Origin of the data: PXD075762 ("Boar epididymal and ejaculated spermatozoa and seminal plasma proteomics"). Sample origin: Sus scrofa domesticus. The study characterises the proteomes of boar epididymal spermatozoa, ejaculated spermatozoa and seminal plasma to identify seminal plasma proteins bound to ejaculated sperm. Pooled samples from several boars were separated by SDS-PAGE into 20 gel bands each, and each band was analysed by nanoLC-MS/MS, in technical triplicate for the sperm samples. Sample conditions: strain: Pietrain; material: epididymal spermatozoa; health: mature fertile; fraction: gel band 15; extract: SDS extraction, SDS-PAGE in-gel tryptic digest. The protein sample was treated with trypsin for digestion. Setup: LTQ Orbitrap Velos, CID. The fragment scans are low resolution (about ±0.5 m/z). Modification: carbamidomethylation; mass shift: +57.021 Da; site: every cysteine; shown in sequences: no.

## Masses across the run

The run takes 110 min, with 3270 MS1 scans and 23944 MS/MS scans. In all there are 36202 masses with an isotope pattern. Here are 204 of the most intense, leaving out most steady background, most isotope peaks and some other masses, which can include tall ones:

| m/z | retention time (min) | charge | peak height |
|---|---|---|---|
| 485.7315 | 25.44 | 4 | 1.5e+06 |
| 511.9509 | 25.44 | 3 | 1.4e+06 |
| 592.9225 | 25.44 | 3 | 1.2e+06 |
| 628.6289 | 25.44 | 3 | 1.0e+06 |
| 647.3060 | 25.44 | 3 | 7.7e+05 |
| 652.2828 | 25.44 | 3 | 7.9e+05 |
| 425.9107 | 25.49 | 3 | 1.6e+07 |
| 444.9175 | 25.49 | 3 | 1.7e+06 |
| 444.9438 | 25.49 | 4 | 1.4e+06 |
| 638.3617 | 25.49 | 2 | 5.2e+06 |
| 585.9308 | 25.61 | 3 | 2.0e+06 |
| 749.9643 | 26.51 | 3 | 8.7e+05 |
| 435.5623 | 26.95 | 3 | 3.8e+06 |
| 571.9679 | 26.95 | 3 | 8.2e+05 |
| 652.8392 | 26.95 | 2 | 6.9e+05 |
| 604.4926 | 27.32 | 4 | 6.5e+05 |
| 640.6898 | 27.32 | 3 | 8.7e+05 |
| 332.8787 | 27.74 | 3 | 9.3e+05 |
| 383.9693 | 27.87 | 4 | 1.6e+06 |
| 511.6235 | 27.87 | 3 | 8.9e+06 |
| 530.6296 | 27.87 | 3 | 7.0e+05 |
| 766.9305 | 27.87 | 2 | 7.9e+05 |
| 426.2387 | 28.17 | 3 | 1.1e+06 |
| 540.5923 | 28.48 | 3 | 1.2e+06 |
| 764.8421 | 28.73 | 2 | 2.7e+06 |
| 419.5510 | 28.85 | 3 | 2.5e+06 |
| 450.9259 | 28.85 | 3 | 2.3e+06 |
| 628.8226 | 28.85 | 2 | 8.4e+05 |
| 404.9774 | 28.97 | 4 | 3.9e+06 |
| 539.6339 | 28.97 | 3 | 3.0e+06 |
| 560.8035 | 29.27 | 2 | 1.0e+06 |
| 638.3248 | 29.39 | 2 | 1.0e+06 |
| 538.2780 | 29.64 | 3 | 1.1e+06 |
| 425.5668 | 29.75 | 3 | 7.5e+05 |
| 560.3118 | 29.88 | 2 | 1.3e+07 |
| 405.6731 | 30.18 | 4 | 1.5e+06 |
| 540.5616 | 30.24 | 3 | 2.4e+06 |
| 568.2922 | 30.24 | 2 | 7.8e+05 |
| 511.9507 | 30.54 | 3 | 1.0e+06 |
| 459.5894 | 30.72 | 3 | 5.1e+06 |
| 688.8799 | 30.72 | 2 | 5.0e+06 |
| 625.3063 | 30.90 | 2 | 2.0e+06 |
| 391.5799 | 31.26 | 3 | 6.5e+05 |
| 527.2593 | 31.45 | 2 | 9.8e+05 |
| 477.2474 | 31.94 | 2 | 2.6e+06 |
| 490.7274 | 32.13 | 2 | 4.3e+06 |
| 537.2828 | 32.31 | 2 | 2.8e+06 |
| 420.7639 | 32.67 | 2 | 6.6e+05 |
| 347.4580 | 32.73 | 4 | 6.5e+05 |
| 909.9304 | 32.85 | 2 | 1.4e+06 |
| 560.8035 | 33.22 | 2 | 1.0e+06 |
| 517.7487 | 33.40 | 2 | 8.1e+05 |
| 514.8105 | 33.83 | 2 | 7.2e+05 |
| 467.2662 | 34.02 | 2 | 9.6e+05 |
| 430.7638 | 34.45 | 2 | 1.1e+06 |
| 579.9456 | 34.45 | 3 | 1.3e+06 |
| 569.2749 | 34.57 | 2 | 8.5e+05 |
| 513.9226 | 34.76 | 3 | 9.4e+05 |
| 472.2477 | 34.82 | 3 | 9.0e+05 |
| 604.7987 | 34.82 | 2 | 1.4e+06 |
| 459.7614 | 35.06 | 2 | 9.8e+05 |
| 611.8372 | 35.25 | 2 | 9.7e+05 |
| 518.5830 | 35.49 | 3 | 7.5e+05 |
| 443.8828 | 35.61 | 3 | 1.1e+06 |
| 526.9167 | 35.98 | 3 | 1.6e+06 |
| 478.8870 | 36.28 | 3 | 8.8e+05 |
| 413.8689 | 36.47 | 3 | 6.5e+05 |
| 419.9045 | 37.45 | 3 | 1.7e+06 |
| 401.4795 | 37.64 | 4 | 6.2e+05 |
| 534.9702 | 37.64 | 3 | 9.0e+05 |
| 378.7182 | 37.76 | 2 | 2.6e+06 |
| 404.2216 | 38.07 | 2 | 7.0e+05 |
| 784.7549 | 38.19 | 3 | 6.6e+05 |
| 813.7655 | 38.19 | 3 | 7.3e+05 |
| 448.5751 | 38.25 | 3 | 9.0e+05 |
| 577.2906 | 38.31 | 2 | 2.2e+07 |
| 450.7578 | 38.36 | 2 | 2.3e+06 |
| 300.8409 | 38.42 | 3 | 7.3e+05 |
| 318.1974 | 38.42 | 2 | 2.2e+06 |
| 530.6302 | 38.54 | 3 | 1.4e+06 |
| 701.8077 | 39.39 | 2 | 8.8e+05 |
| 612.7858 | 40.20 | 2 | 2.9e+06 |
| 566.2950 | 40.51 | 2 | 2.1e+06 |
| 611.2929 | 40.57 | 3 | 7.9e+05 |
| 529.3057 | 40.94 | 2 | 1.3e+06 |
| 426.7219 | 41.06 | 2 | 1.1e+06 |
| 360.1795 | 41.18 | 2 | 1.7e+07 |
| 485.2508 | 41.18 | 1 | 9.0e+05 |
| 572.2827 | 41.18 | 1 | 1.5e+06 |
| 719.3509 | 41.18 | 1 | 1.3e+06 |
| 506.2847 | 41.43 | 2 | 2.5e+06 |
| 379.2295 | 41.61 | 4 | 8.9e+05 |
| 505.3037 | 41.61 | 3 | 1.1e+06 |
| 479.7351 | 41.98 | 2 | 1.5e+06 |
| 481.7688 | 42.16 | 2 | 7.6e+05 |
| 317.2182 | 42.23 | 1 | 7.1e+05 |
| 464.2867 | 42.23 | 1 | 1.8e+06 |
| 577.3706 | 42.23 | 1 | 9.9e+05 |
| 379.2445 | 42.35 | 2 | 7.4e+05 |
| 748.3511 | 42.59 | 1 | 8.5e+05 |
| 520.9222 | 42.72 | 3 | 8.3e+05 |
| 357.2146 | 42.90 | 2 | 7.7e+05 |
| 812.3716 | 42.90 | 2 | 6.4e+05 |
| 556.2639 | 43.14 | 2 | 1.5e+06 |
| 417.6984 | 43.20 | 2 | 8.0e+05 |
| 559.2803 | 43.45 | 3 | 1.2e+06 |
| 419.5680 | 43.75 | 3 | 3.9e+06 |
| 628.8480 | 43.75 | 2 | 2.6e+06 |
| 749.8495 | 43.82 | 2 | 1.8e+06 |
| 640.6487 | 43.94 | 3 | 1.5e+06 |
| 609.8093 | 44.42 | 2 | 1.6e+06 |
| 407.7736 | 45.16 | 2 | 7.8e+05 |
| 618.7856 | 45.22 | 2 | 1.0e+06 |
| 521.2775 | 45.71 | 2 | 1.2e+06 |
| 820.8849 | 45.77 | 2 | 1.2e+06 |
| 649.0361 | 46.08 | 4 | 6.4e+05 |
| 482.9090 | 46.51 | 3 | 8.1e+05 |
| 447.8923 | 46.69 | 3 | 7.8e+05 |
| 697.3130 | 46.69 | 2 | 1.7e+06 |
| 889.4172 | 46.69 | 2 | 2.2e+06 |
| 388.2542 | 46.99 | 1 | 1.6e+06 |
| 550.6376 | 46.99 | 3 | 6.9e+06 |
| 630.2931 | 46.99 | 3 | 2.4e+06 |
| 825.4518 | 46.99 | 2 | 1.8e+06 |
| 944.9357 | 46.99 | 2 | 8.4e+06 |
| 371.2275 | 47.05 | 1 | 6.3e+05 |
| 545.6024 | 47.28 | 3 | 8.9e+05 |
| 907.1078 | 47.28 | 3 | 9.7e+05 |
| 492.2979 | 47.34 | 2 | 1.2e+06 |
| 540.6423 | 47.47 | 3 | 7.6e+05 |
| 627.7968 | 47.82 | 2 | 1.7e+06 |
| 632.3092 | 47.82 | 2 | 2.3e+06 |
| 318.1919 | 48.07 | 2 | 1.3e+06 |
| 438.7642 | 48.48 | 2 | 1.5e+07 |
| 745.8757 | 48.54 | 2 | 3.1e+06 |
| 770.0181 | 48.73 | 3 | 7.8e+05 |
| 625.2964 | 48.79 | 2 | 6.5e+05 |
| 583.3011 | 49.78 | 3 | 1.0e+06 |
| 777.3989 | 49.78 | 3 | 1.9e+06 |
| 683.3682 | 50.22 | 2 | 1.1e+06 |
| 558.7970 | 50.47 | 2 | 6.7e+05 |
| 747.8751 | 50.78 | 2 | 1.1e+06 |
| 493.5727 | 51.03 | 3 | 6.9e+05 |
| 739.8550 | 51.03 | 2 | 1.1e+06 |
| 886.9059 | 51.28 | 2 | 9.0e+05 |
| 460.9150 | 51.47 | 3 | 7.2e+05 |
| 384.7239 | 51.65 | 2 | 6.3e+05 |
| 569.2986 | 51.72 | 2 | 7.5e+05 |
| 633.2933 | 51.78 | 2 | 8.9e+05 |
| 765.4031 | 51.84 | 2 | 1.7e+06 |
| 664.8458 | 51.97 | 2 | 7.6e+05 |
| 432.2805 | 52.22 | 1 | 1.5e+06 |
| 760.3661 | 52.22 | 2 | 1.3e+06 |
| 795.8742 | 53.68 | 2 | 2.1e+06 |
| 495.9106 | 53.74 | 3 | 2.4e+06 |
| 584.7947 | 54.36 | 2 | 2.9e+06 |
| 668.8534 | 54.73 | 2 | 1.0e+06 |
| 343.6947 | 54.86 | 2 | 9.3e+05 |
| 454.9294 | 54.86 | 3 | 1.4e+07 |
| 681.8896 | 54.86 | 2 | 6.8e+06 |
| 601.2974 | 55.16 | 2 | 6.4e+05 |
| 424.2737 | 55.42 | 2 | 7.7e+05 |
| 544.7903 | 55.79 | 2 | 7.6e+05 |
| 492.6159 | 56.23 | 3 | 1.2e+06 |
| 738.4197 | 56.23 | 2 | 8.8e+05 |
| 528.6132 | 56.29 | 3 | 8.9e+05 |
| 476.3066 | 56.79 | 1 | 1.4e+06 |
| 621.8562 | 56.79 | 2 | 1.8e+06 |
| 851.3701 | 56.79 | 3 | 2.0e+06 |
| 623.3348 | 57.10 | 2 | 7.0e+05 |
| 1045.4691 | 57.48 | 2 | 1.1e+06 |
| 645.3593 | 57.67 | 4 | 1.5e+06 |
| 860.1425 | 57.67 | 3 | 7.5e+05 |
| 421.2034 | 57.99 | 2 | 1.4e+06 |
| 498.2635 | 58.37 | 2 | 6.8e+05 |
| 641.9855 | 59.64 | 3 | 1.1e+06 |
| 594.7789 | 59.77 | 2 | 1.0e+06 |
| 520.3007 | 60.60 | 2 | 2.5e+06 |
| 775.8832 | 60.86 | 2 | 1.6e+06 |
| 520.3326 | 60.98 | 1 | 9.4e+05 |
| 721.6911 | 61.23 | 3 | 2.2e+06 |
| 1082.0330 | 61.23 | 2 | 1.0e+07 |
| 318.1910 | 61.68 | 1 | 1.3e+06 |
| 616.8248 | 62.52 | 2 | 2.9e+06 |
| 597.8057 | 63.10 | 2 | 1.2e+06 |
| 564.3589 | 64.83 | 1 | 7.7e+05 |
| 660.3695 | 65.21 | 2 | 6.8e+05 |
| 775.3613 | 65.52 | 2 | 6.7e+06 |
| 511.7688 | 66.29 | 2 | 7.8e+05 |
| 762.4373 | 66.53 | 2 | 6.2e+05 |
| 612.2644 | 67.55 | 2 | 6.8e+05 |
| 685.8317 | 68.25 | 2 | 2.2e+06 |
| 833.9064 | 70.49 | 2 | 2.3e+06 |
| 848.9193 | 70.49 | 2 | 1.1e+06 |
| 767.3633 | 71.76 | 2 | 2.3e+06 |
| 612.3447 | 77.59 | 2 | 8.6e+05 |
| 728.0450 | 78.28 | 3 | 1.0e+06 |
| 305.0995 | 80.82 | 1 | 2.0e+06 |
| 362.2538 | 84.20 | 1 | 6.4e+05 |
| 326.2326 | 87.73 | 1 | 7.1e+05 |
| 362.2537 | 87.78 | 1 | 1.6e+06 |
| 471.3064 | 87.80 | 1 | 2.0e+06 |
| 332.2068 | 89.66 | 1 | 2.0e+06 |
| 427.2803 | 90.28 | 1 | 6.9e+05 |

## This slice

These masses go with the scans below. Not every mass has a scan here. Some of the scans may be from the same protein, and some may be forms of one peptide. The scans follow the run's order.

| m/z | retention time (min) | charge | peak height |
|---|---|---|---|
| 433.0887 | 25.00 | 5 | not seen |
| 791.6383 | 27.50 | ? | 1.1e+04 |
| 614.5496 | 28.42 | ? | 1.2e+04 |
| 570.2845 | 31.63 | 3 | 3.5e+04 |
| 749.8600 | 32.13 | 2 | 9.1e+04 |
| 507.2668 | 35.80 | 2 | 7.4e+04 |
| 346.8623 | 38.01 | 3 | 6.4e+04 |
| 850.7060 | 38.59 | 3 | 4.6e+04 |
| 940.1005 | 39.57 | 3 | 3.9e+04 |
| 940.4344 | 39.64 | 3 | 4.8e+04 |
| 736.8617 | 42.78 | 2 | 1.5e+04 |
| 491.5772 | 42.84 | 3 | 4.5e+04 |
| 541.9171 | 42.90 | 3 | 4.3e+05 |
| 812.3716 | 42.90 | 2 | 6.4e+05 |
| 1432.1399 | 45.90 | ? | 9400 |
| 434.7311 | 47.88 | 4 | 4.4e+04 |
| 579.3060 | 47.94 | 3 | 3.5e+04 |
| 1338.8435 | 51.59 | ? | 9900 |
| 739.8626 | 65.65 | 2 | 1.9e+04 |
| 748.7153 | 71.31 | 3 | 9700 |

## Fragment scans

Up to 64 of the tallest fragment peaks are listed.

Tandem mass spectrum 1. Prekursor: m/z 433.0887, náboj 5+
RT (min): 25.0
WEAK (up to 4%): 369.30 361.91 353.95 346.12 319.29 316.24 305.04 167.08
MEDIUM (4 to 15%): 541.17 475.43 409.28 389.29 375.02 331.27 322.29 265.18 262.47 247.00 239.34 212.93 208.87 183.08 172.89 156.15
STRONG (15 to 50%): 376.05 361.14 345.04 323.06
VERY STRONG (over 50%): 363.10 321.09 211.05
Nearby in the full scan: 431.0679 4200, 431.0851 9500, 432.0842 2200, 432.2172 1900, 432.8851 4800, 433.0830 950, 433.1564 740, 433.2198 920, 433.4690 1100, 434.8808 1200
Leading candidate: unknown

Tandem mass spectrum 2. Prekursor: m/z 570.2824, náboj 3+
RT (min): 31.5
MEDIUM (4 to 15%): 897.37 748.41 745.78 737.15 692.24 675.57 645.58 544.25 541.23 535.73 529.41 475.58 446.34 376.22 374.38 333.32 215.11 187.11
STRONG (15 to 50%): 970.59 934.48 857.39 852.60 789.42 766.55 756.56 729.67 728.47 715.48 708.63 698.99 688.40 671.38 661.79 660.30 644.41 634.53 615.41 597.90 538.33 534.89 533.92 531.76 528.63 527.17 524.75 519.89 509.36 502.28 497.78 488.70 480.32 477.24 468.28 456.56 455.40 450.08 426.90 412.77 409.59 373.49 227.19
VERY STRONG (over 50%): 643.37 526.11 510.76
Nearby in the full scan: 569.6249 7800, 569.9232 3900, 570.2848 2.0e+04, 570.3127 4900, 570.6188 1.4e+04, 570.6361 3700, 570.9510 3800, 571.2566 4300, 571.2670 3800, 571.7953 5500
Leading candidate: DVERSQHTLYFGTR
Posterior probability: 0.99
Protein: Angiotensin-converting enzyme (A0A8D0VCG8)
Peak annotations:
y3: 333.32
y4: 480.32
y5: 643.37
y6: 756.56
y7: 857.39
y8^2+: 497.78
b2: 215.11
b6: 715.48
b7: 852.60
b7^2+: 426.90
b8^2+: 477.24
b9^2+: 533.92
b10^2+: 615.41
b8-H2O^2+: 468.28
a2: 187.11
y5 M+1: 644.41

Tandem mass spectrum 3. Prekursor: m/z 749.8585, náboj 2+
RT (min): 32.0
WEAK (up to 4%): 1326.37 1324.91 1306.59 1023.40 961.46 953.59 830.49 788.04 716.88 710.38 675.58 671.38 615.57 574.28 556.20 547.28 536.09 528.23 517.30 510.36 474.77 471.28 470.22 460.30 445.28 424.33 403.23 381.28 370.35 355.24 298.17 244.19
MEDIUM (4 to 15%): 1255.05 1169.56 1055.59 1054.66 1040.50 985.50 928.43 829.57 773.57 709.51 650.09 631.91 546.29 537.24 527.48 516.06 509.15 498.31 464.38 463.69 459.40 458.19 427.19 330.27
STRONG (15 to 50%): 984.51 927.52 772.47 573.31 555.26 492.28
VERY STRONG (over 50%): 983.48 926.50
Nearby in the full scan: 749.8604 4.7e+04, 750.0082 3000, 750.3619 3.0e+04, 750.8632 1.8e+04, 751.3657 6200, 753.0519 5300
Leading candidate: SLEDAGPGPESGGVAR
Posterior probability: 0.99
Protein: Transmembrane protein 134 (A0A8D1YYC9)
Peak annotations:
y5: 459.40
y6: 546.29
y8: 772.47
y9: 829.57
y10: 926.50
y11: 983.48
y11^2+: 492.28
y12: 1054.66
y13: 1169.56
y14^2+: 650.09
b3: 330.27
b4: 445.28
b6: 573.31
b10: 953.59
b11: 1040.50
b4-H2O: 427.19
b5-H2O: 498.31
b6-H2O: 555.26
b15-H2O: 1306.59
y6 M+1: 547.28
b6-H2O M+1: 556.20
b6 M+1: 574.28
y8 M+1: 773.57
y9 M+1: 830.49
y10 M+1: 927.52
y11 M+1: 984.51
y12 M+1: 1055.59

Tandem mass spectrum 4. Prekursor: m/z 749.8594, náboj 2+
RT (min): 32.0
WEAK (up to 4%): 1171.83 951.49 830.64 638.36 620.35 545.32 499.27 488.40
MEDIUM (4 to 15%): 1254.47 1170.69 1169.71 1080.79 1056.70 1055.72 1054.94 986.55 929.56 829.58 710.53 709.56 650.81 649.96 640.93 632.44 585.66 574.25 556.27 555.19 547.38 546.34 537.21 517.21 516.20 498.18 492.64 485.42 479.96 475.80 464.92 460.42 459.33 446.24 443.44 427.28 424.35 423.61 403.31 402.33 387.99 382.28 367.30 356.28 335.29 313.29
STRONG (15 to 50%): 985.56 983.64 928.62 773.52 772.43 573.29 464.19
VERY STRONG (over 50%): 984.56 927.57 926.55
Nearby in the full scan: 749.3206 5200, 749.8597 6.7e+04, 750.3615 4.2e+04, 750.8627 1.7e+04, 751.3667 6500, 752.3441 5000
The same precursor as scan 3 and at about the same time. Recurring here: scan 3's y6, y8, y9, y10, y11, y11^2+, y13 and y14^2+.
Leading candidate: SLEDAGPGPESGGVAR
Posterior probability: 0.99
Protein: Transmembrane protein 134 (A0A8D1YYC9)
Peak annotations:
y4: 402.33
y5: 459.33
y6: 546.34
y8: 772.43
y9: 829.58
y10: 926.55
y10^2+: 464.19
y11: 983.64
y11^2+: 492.64
y13: 1169.71
y14^2+: 649.96
b5: 516.20
b6: 573.29
b4-H2O: 427.28
b5-H2O: 498.18
b6-H2O: 555.19
a6: 545.32
y6 M+1: 547.38

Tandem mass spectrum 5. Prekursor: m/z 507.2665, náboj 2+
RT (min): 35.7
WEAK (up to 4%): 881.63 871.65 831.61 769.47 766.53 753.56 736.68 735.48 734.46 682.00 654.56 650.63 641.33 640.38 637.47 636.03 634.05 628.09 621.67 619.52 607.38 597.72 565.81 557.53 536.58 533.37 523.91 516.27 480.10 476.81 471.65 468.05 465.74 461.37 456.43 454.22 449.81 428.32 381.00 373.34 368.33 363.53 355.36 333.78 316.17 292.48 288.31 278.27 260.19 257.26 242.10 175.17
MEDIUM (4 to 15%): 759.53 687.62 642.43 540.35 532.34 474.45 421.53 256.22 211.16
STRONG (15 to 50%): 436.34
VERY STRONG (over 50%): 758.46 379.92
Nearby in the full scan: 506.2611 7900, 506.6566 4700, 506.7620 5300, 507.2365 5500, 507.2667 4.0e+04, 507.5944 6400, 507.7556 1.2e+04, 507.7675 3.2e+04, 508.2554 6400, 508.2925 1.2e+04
Leading candidate: AALPEDELR
Posterior probability: 0.99
Protein: Angiotensin-converting enzyme (A0A8D0VCG8)
Peak annotations:
y1: 175.17
y2: 288.31
y4: 532.34
y6: 758.46
y6^2+: 379.92
y7: 871.65
y7^2+: 436.34
b3: 256.22
y4 M+1: 533.37
y6 M+1: 759.53

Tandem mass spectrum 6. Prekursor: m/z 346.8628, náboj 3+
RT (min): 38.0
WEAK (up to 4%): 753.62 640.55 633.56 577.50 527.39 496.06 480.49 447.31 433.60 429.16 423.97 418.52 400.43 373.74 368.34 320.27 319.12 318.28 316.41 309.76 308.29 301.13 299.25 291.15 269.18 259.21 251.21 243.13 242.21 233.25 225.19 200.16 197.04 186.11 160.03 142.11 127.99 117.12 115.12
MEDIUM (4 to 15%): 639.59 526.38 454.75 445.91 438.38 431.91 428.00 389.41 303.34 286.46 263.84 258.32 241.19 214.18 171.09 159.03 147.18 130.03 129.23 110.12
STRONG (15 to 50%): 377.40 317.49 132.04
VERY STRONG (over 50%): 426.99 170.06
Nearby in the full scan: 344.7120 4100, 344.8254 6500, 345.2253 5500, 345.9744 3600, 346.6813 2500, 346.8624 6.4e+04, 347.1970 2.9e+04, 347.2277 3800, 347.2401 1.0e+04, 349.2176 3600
Leading candidate: WVNLHLEK
Posterior probability: 0.99
Protein: Calmin (CLMN, A0A8D1V7X1)
Peak annotations:
y1: 147.18
y3: 389.41
y4: 526.38
y4^2+: 263.84
y5: 639.59
y6: 753.62
y6^2+: 377.40
y7^2+: 426.99
b3: 400.43
a2 or y2-H2O: 258.32
imm(H): 110.12
y4 M+1: 527.39
y5 M+1: 640.55

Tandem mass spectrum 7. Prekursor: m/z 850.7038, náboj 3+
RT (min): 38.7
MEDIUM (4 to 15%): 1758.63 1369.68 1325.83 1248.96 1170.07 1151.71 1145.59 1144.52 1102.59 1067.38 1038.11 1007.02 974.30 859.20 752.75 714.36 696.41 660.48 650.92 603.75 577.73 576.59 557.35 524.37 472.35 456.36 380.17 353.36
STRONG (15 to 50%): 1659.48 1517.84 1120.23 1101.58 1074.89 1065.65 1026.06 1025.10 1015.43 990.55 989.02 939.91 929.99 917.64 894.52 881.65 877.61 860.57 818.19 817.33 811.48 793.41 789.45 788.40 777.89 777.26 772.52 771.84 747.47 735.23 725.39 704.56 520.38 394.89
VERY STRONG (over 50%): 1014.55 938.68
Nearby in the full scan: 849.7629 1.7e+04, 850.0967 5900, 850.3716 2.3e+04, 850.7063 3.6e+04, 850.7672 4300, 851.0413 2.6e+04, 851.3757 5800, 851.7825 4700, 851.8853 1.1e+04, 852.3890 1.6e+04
Leading candidate: YQNLENDEDGAQASPEPDGGVSTR with an M+1 precursor
Posterior probability: 0.35
Could also be: YQN[Deamidated]LENDEDGAQASPEPDGGVSTR 0.25; YQ[Deamidated]NLENDEDGAQASPEPDGGVSTR 0.20; YQNLEN[Deamidated]DEDGAQASPEPDGGVSTR 0.10
Protein: Transmembrane protein 134 (A0A8D1YYC9)
Peak annotations, assuming the first:
y6: 576.59
y8: 788.40
y8^2+: 394.89
y9: 917.64
y10: 1014.55
y11: 1101.58
y13^2+: 650.92
y16^2+: 772.52
y18^2+: 894.52
b7: 877.61
b15^2+: 817.33
b16^2+: 881.65
b17^2+: 929.99
b19-H2O^2+ or y20-H2O^2+: 1007.02
y10 M+1: 1015.43
y11 M+1: 1102.59

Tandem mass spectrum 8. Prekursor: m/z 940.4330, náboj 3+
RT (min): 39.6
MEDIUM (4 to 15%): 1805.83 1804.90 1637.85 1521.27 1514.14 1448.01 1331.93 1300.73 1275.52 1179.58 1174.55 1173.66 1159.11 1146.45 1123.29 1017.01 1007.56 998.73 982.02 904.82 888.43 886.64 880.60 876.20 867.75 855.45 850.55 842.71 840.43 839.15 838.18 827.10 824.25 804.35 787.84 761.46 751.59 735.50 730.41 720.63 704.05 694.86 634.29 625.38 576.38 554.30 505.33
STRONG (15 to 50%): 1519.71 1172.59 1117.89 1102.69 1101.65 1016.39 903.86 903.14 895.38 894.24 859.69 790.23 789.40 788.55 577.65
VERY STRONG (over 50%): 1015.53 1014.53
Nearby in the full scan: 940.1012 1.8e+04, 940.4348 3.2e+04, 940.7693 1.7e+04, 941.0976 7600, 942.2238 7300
Leading candidate: LRYQN[Deamidated]LENDEDGAQASPEPDGGVSTR
Posterior probability: 0.55
Could also be: LRYQ[Deamidated]NLENDEDGAQASPEPDGGVSTR 0.15; LRYQNLENDEDGAQASPEPDGGVSTR with an M+1 precursor 0.10; LRYQNLEN[Deamidated]DEDGAQASPEPDGGVSTR 0.05
A deamidated peptide is hard to tell from a heavier isotope of the unmodified one.
Protein: Transmembrane protein 134 (A0A8D1YYC9)
Peak annotations, assuming the first:
y6: 576.38
y8: 788.55
y10: 1014.53
y11: 1101.65
y12: 1172.59
y13: 1300.73
y24^2+: 1275.52
b6: 789.40
b13: 1519.71
b14^2+: 824.25
b16^2+: 903.86
b22^2+: 1179.58
b13-H2O^2+: 751.59
a6: 761.46
y18^2+ or b16-H2O^2+: 894.24
b6 M+1: 790.23
y10 M+1: 1015.53
y11 M+1: 1102.69
y12 M+1: 1173.66

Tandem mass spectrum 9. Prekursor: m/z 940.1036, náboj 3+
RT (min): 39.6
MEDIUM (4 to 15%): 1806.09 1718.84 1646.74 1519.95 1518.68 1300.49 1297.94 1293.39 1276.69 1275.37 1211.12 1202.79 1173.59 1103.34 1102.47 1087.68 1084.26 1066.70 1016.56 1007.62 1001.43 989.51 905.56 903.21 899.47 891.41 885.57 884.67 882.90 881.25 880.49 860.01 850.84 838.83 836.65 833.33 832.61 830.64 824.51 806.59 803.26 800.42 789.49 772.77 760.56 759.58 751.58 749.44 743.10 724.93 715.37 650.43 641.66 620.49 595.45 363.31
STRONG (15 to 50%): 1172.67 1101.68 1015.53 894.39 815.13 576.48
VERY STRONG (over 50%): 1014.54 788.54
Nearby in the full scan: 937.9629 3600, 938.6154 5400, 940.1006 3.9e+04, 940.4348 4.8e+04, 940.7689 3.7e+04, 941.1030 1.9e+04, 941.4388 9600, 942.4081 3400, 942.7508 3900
Leading candidate: LRYQNLENDEDGAQASPEPDGGVSTR
Posterior probability: 0.90
Protein: Transmembrane protein 134 (A0A8D1YYC9)
Peak annotations:
y3: 363.31
y6: 576.48
y10: 1014.54
y11: 1101.68
y12: 1172.67
y16^2+: 772.77
y24^2+: 1275.37
b13: 1518.68
b14: 1646.74
b16^2+: 903.21
y18-H2O^2+: 885.57
b14-H2O^2+: 815.13
y8 or b6: 788.54
b15-H2O^2+ or b15-NH3^2+: 850.84
y18^2+ or b16-H2O^2+: 894.39
y10 M+1: 1015.53
y12 M+1: 1173.59

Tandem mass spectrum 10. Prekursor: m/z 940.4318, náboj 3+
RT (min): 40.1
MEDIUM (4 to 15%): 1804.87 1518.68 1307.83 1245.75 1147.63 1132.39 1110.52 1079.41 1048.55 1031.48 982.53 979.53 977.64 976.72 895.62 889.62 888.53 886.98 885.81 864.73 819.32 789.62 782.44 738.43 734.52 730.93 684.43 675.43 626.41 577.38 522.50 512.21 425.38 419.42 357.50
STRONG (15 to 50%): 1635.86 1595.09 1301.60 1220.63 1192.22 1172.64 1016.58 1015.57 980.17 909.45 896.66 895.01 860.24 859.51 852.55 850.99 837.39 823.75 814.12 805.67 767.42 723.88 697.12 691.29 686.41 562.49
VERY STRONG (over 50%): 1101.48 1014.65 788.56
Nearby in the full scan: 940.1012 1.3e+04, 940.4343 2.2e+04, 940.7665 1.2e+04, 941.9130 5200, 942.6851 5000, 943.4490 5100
Leading candidate: LRYQNLENDEDGAQASPEPDGGVSTR with an M+1 precursor
Posterior probability: 0.85
Protein: Transmembrane protein 134 (A0A8D1YYC9)
Peak annotations:
y7: 691.29
y10: 1014.65
y11: 1101.48
y12: 1172.64
y14^2+: 686.41
b5: 675.43
b8: 1031.48
b13: 1518.68
b14^2+: 823.75
b15^2+: 859.51
b16: 1804.87
a7: 889.62
y8 or b6: 788.56
y10 M+1: 1015.57

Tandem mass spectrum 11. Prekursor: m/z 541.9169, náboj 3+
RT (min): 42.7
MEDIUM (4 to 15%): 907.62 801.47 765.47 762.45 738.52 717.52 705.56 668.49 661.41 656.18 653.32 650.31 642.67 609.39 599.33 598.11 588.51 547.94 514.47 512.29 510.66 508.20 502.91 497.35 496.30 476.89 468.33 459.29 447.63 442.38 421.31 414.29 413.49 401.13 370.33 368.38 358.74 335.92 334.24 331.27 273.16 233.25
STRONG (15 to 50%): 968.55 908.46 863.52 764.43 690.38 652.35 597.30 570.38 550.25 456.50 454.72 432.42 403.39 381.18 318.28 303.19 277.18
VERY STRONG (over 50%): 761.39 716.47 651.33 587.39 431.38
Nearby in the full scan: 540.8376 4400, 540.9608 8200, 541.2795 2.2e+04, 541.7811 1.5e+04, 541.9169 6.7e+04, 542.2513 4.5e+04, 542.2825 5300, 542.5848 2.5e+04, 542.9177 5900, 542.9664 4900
Leading candidate: QCVAACAFEGVQQR
Posterior probability: 0.99
Protein: Lymphocyte antigen 6 family member K (LY6K, A0A4X1UTL0)
Peak annotations:
y2: 303.19
y3: 431.38
y5: 587.39
y6: 716.47
y6^2+: 358.74
y7: 863.52
y12^2+: 668.49
b4: 459.29
b6: 690.38
b7: 761.39
b7^2+: 381.18
b8: 908.46
b8^2+: 454.72
b11^2+: 597.30
b12^2+: 661.41
y3-NH3: 414.29
y5-NH3: 570.38
b5-H2O or y4-H2O: 512.29
y9^2+ or b10^2+: 547.94
y5 M+1: 588.51
y6 M+1: 717.52
b7 M+1: 762.45

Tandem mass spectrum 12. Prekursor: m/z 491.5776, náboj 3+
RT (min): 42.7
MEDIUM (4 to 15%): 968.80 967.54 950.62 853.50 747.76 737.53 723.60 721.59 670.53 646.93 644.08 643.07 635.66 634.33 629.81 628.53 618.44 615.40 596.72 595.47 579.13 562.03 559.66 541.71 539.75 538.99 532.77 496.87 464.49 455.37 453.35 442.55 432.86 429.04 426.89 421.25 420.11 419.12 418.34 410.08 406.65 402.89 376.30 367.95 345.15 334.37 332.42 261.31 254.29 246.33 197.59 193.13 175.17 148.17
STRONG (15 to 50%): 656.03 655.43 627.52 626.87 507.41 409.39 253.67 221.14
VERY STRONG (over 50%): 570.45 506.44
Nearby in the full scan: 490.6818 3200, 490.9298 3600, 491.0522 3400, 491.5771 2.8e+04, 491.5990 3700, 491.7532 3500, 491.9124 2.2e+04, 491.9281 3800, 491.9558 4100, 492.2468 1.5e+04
Leading candidate: YGLFKEDNPYAR
Posterior probability: 0.99
Protein: PTTG1 interacting protein (PTTG1IP, A0A287ATT9)
Peak annotations:
y1: 175.17
y2: 246.33
y3: 409.39
y4: 506.44
y4^2+: 253.67
y7^2+: 432.86
y8^2+: 496.87
y9^2+: 570.45
y10^2+: 626.87
y11^2+: 655.43
b2: 221.14
b3: 334.37
b7: 853.50
b8: 967.54
b9^2+: 532.77
b6-NH3: 721.59
a4: 453.35
b7-H2O^2+ or y10^3+: 418.34
y4 M+1: 507.41

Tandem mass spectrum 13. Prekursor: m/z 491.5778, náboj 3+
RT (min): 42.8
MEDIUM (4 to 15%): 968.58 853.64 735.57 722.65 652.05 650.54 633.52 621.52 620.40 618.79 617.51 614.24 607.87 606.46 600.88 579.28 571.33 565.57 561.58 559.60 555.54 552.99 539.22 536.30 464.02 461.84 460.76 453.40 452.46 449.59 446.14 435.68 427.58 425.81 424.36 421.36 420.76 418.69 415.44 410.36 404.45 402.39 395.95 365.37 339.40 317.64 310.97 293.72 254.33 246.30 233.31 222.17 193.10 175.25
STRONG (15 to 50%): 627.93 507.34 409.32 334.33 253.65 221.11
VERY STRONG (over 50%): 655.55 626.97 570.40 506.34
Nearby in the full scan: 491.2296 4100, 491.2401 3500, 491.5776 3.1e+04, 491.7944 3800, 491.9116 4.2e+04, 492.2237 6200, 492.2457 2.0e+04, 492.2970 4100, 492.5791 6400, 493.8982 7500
The same precursor as scan 12 and at about the same time. Shared peaks include that scan's y1, y2, y3, y4, y4^2+, y9^2+, y10^2+ and y11^2+.
Leading candidate: YGLFKEDNPYAR
Posterior probability: 0.99
Protein: PTTG1 interacting protein (PTTG1IP, A0A287ATT9)
Peak annotations:
y1: 175.25
y2: 246.30
y3: 409.32
y4: 506.34
y4^2+: 253.65
y5: 620.40
y5^2+: 310.97
y6: 735.57
y9^2+: 570.40
y10^2+: 626.97
y11^2+: 655.55
b2: 221.11
b3: 334.33
b7: 853.64
b7^2+: 427.58
b10^2+: 614.24
a2: 193.10
y4 M+1: 507.34

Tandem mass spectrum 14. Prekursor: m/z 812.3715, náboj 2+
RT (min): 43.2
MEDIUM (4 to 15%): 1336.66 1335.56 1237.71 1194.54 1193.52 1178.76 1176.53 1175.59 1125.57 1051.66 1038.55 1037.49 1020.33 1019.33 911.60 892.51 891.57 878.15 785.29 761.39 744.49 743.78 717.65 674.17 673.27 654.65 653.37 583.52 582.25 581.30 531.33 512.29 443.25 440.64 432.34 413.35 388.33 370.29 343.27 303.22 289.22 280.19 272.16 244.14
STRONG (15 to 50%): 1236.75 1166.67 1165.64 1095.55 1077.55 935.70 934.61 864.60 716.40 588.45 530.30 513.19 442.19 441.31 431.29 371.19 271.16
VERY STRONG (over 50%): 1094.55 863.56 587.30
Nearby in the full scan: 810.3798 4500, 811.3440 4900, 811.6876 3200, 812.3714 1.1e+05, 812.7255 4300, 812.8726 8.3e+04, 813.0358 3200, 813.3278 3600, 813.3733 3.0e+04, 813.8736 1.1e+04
Same neutral mass as scan 11, in a different charge state. The peaks in common include that scan's b7, y2, y3, y5, y6 and y7.
Leading candidate: QCVAACAFEGVQQR
Posterior probability: 0.99
Protein: Lymphocyte antigen 6 family member K (LY6K, A0A4X1UTL0)
Peak annotations:
y2: 303.22
y3: 431.29
y5: 587.30
y6: 716.40
y7: 863.56
y8: 934.61
y9: 1094.55
y10: 1165.64
y10^2+: 583.52
y11: 1236.75
y12: 1335.56
b2: 289.22
b3: 388.33
b7: 761.39
b9: 1037.49
b11: 1193.52
y3-H2O: 413.35
b2-H2O: 271.16
b3-H2O: 370.29
b3-NH3: 371.19
b4-H2O: 441.31
b4-NH3: 442.19
b5-H2O: 512.29
b5-NH3: 513.19
b6-NH3: 673.27
b11-H2O: 1175.59
b5 or y4: 530.30
y9-NH3 or b10-NH3: 1077.55
y3 M+1: 432.34
b4-NH3 M+1: 443.25
y5 M+1: 588.45
y7 M+1: 864.60
y8 M+1: 935.70
b9 M+1: 1038.55
y9 M+1: 1095.55
y10 M+1: 1166.67
b11 M+1: 1194.54
y11 M+1: 1237.71

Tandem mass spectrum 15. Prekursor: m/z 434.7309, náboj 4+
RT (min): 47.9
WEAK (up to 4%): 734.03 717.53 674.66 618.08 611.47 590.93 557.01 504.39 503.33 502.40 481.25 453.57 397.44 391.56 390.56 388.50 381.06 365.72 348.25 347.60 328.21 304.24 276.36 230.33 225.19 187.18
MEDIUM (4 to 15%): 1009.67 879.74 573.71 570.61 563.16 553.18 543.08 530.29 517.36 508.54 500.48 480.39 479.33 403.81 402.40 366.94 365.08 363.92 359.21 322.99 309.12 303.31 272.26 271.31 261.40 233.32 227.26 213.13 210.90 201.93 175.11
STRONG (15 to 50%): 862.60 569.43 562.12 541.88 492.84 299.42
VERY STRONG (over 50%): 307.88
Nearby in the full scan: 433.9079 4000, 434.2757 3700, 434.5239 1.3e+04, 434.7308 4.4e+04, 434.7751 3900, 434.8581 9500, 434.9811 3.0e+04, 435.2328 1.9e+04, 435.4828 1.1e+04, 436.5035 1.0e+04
Leading candidate: LFKIDDFQDPDVKR
Posterior probability: 0.99
Protein: Angiotensin-converting enzyme (A0A8D0VCG8)
Peak annotations:
y1: 175.11
y2: 303.31
y3: 402.40
y4: 517.36
y5^2+: 307.88
y10^2+: 618.08
y12^3+: 492.84
y13^3+: 541.88
b4: 502.40
b9^2+: 562.12
b12^2+: 717.53
y4-NH3: 500.48
a2: 233.32

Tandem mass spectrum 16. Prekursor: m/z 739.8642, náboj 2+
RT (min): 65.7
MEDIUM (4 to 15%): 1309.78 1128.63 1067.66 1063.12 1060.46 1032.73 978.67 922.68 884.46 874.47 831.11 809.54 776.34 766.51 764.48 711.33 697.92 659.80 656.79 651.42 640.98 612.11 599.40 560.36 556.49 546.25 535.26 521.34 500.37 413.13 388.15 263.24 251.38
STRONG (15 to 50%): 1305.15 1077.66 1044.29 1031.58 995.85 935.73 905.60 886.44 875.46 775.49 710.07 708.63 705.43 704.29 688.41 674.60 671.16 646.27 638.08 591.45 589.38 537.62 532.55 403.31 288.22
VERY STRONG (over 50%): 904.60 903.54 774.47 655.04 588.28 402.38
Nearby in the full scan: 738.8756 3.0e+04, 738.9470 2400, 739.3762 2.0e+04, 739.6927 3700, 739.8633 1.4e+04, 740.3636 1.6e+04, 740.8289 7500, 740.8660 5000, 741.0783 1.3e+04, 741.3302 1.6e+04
Leading candidate: AVYNQEWWNLR
Posterior probability: 0.99
Protein: Angiotensin-converting enzyme (A0A8D0VCG8)
Peak annotations:
y2: 288.22
y3: 402.38
y4: 588.28
y5: 774.47
y6: 903.54
y7: 1031.58
y9^2+: 655.04
b6: 705.43
b8: 1077.66
y8-NH3: 1128.63
b6-NH3: 688.41
b7-NH3: 874.47
b8-NH3: 1060.46
y4 M+1: 589.38
y5 M+1: 775.49
y7 M+1: 1032.73

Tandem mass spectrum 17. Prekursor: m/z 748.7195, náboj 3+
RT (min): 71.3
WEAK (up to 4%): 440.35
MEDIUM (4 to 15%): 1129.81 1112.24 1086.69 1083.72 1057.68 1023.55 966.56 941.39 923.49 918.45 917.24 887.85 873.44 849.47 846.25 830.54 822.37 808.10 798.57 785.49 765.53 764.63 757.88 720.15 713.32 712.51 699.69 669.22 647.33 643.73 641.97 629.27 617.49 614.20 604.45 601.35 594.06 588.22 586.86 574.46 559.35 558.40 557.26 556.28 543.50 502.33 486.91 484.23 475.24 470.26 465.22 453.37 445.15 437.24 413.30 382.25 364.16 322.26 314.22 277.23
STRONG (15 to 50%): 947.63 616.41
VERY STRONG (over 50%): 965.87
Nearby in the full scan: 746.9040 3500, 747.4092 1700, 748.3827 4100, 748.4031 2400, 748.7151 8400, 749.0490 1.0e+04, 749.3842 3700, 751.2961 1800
Leading candidate: AGANPAFEEAVGSVITLSASSHK with an M+1 precursor
Posterior probability: 0.99
Protein: Angiotensin-converting enzyme (A0A8D0VCG8)
Peak annotations:
y6: 616.41
y8: 830.54
y11: 1129.81
y12^2+: 594.06
y16^2+: 808.10
y18^2+: 917.24
y19^2+: 965.87
b4: 314.22
b7: 629.27
b11: 1057.68
b16^2+: 757.88
y4-H2O: 440.35
y6 M+1: 617.49

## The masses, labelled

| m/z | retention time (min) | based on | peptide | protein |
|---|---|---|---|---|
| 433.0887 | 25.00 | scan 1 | not assigned | - |
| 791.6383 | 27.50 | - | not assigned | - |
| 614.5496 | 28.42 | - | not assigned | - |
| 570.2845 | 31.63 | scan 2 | DVERSQHTLYFGTR | Angiotensin-converting enzyme (A0A8D0VCG8) |
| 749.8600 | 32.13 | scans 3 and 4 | SLEDAGPGPESGGVAR | Transmembrane protein 134 (A0A8D1YYC9) |
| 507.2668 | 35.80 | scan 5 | AALPEDELR | Angiotensin-converting enzyme (A0A8D0VCG8) |
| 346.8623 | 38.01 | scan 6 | WVNLHLEK | CLMN |
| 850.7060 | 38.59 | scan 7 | YQNLENDEDGAQASPEPDGGVSTR with an M+1 precursor (modification uncertain) | Transmembrane protein 134 (A0A8D1YYC9) |
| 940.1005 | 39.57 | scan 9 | LRYQNLENDEDGAQASPEPDGGVSTR | Transmembrane protein 134 (A0A8D1YYC9) |
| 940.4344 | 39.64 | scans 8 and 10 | LRYQNLENDEDGAQASPEPDGGVSTR with an M+1 precursor | Transmembrane protein 134 (A0A8D1YYC9) |
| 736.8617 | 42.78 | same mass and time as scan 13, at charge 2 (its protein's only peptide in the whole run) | YGLFKEDNPYAR | PTTG1IP (rests on one peptide) |
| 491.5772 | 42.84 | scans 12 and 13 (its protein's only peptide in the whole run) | YGLFKEDNPYAR | PTTG1IP (rests on one peptide) |
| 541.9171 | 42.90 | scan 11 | QCVAACAFEGVQQR | LY6K |
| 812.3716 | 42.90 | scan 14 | QCVAACAFEGVQQR | LY6K |
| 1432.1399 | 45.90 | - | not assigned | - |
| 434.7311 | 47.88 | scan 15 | LFKIDDFQDPDVKR | Angiotensin-converting enzyme (A0A8D0VCG8) |
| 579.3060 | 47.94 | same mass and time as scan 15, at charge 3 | LFKIDDFQDPDVKR | Angiotensin-converting enzyme (A0A8D0VCG8) |
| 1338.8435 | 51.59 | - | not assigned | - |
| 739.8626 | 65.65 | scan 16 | AVYNQEWWNLR | Angiotensin-converting enzyme (A0A8D0VCG8) |
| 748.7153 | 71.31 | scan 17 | AGANPAFEEAVGSVITLSASSHK with an M+1 precursor | Angiotensin-converting enzyme (A0A8D0VCG8) |

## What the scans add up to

- Scans 2, 5, 15, 16 and 17: 5 peptides of Angiotensin-converting enzyme (A0A8D0VCG8). These scans cover residues 74-87, 90-103, 114-122, 392-414 and 468-478 of its 752 residues.
- Scans 3, 4, 7, 8, 9 and 10: 3 peptides of Transmembrane protein 134 (A0A8D1YYC9). These scans cover residues 68-83 and 106-131 of its 246 residues.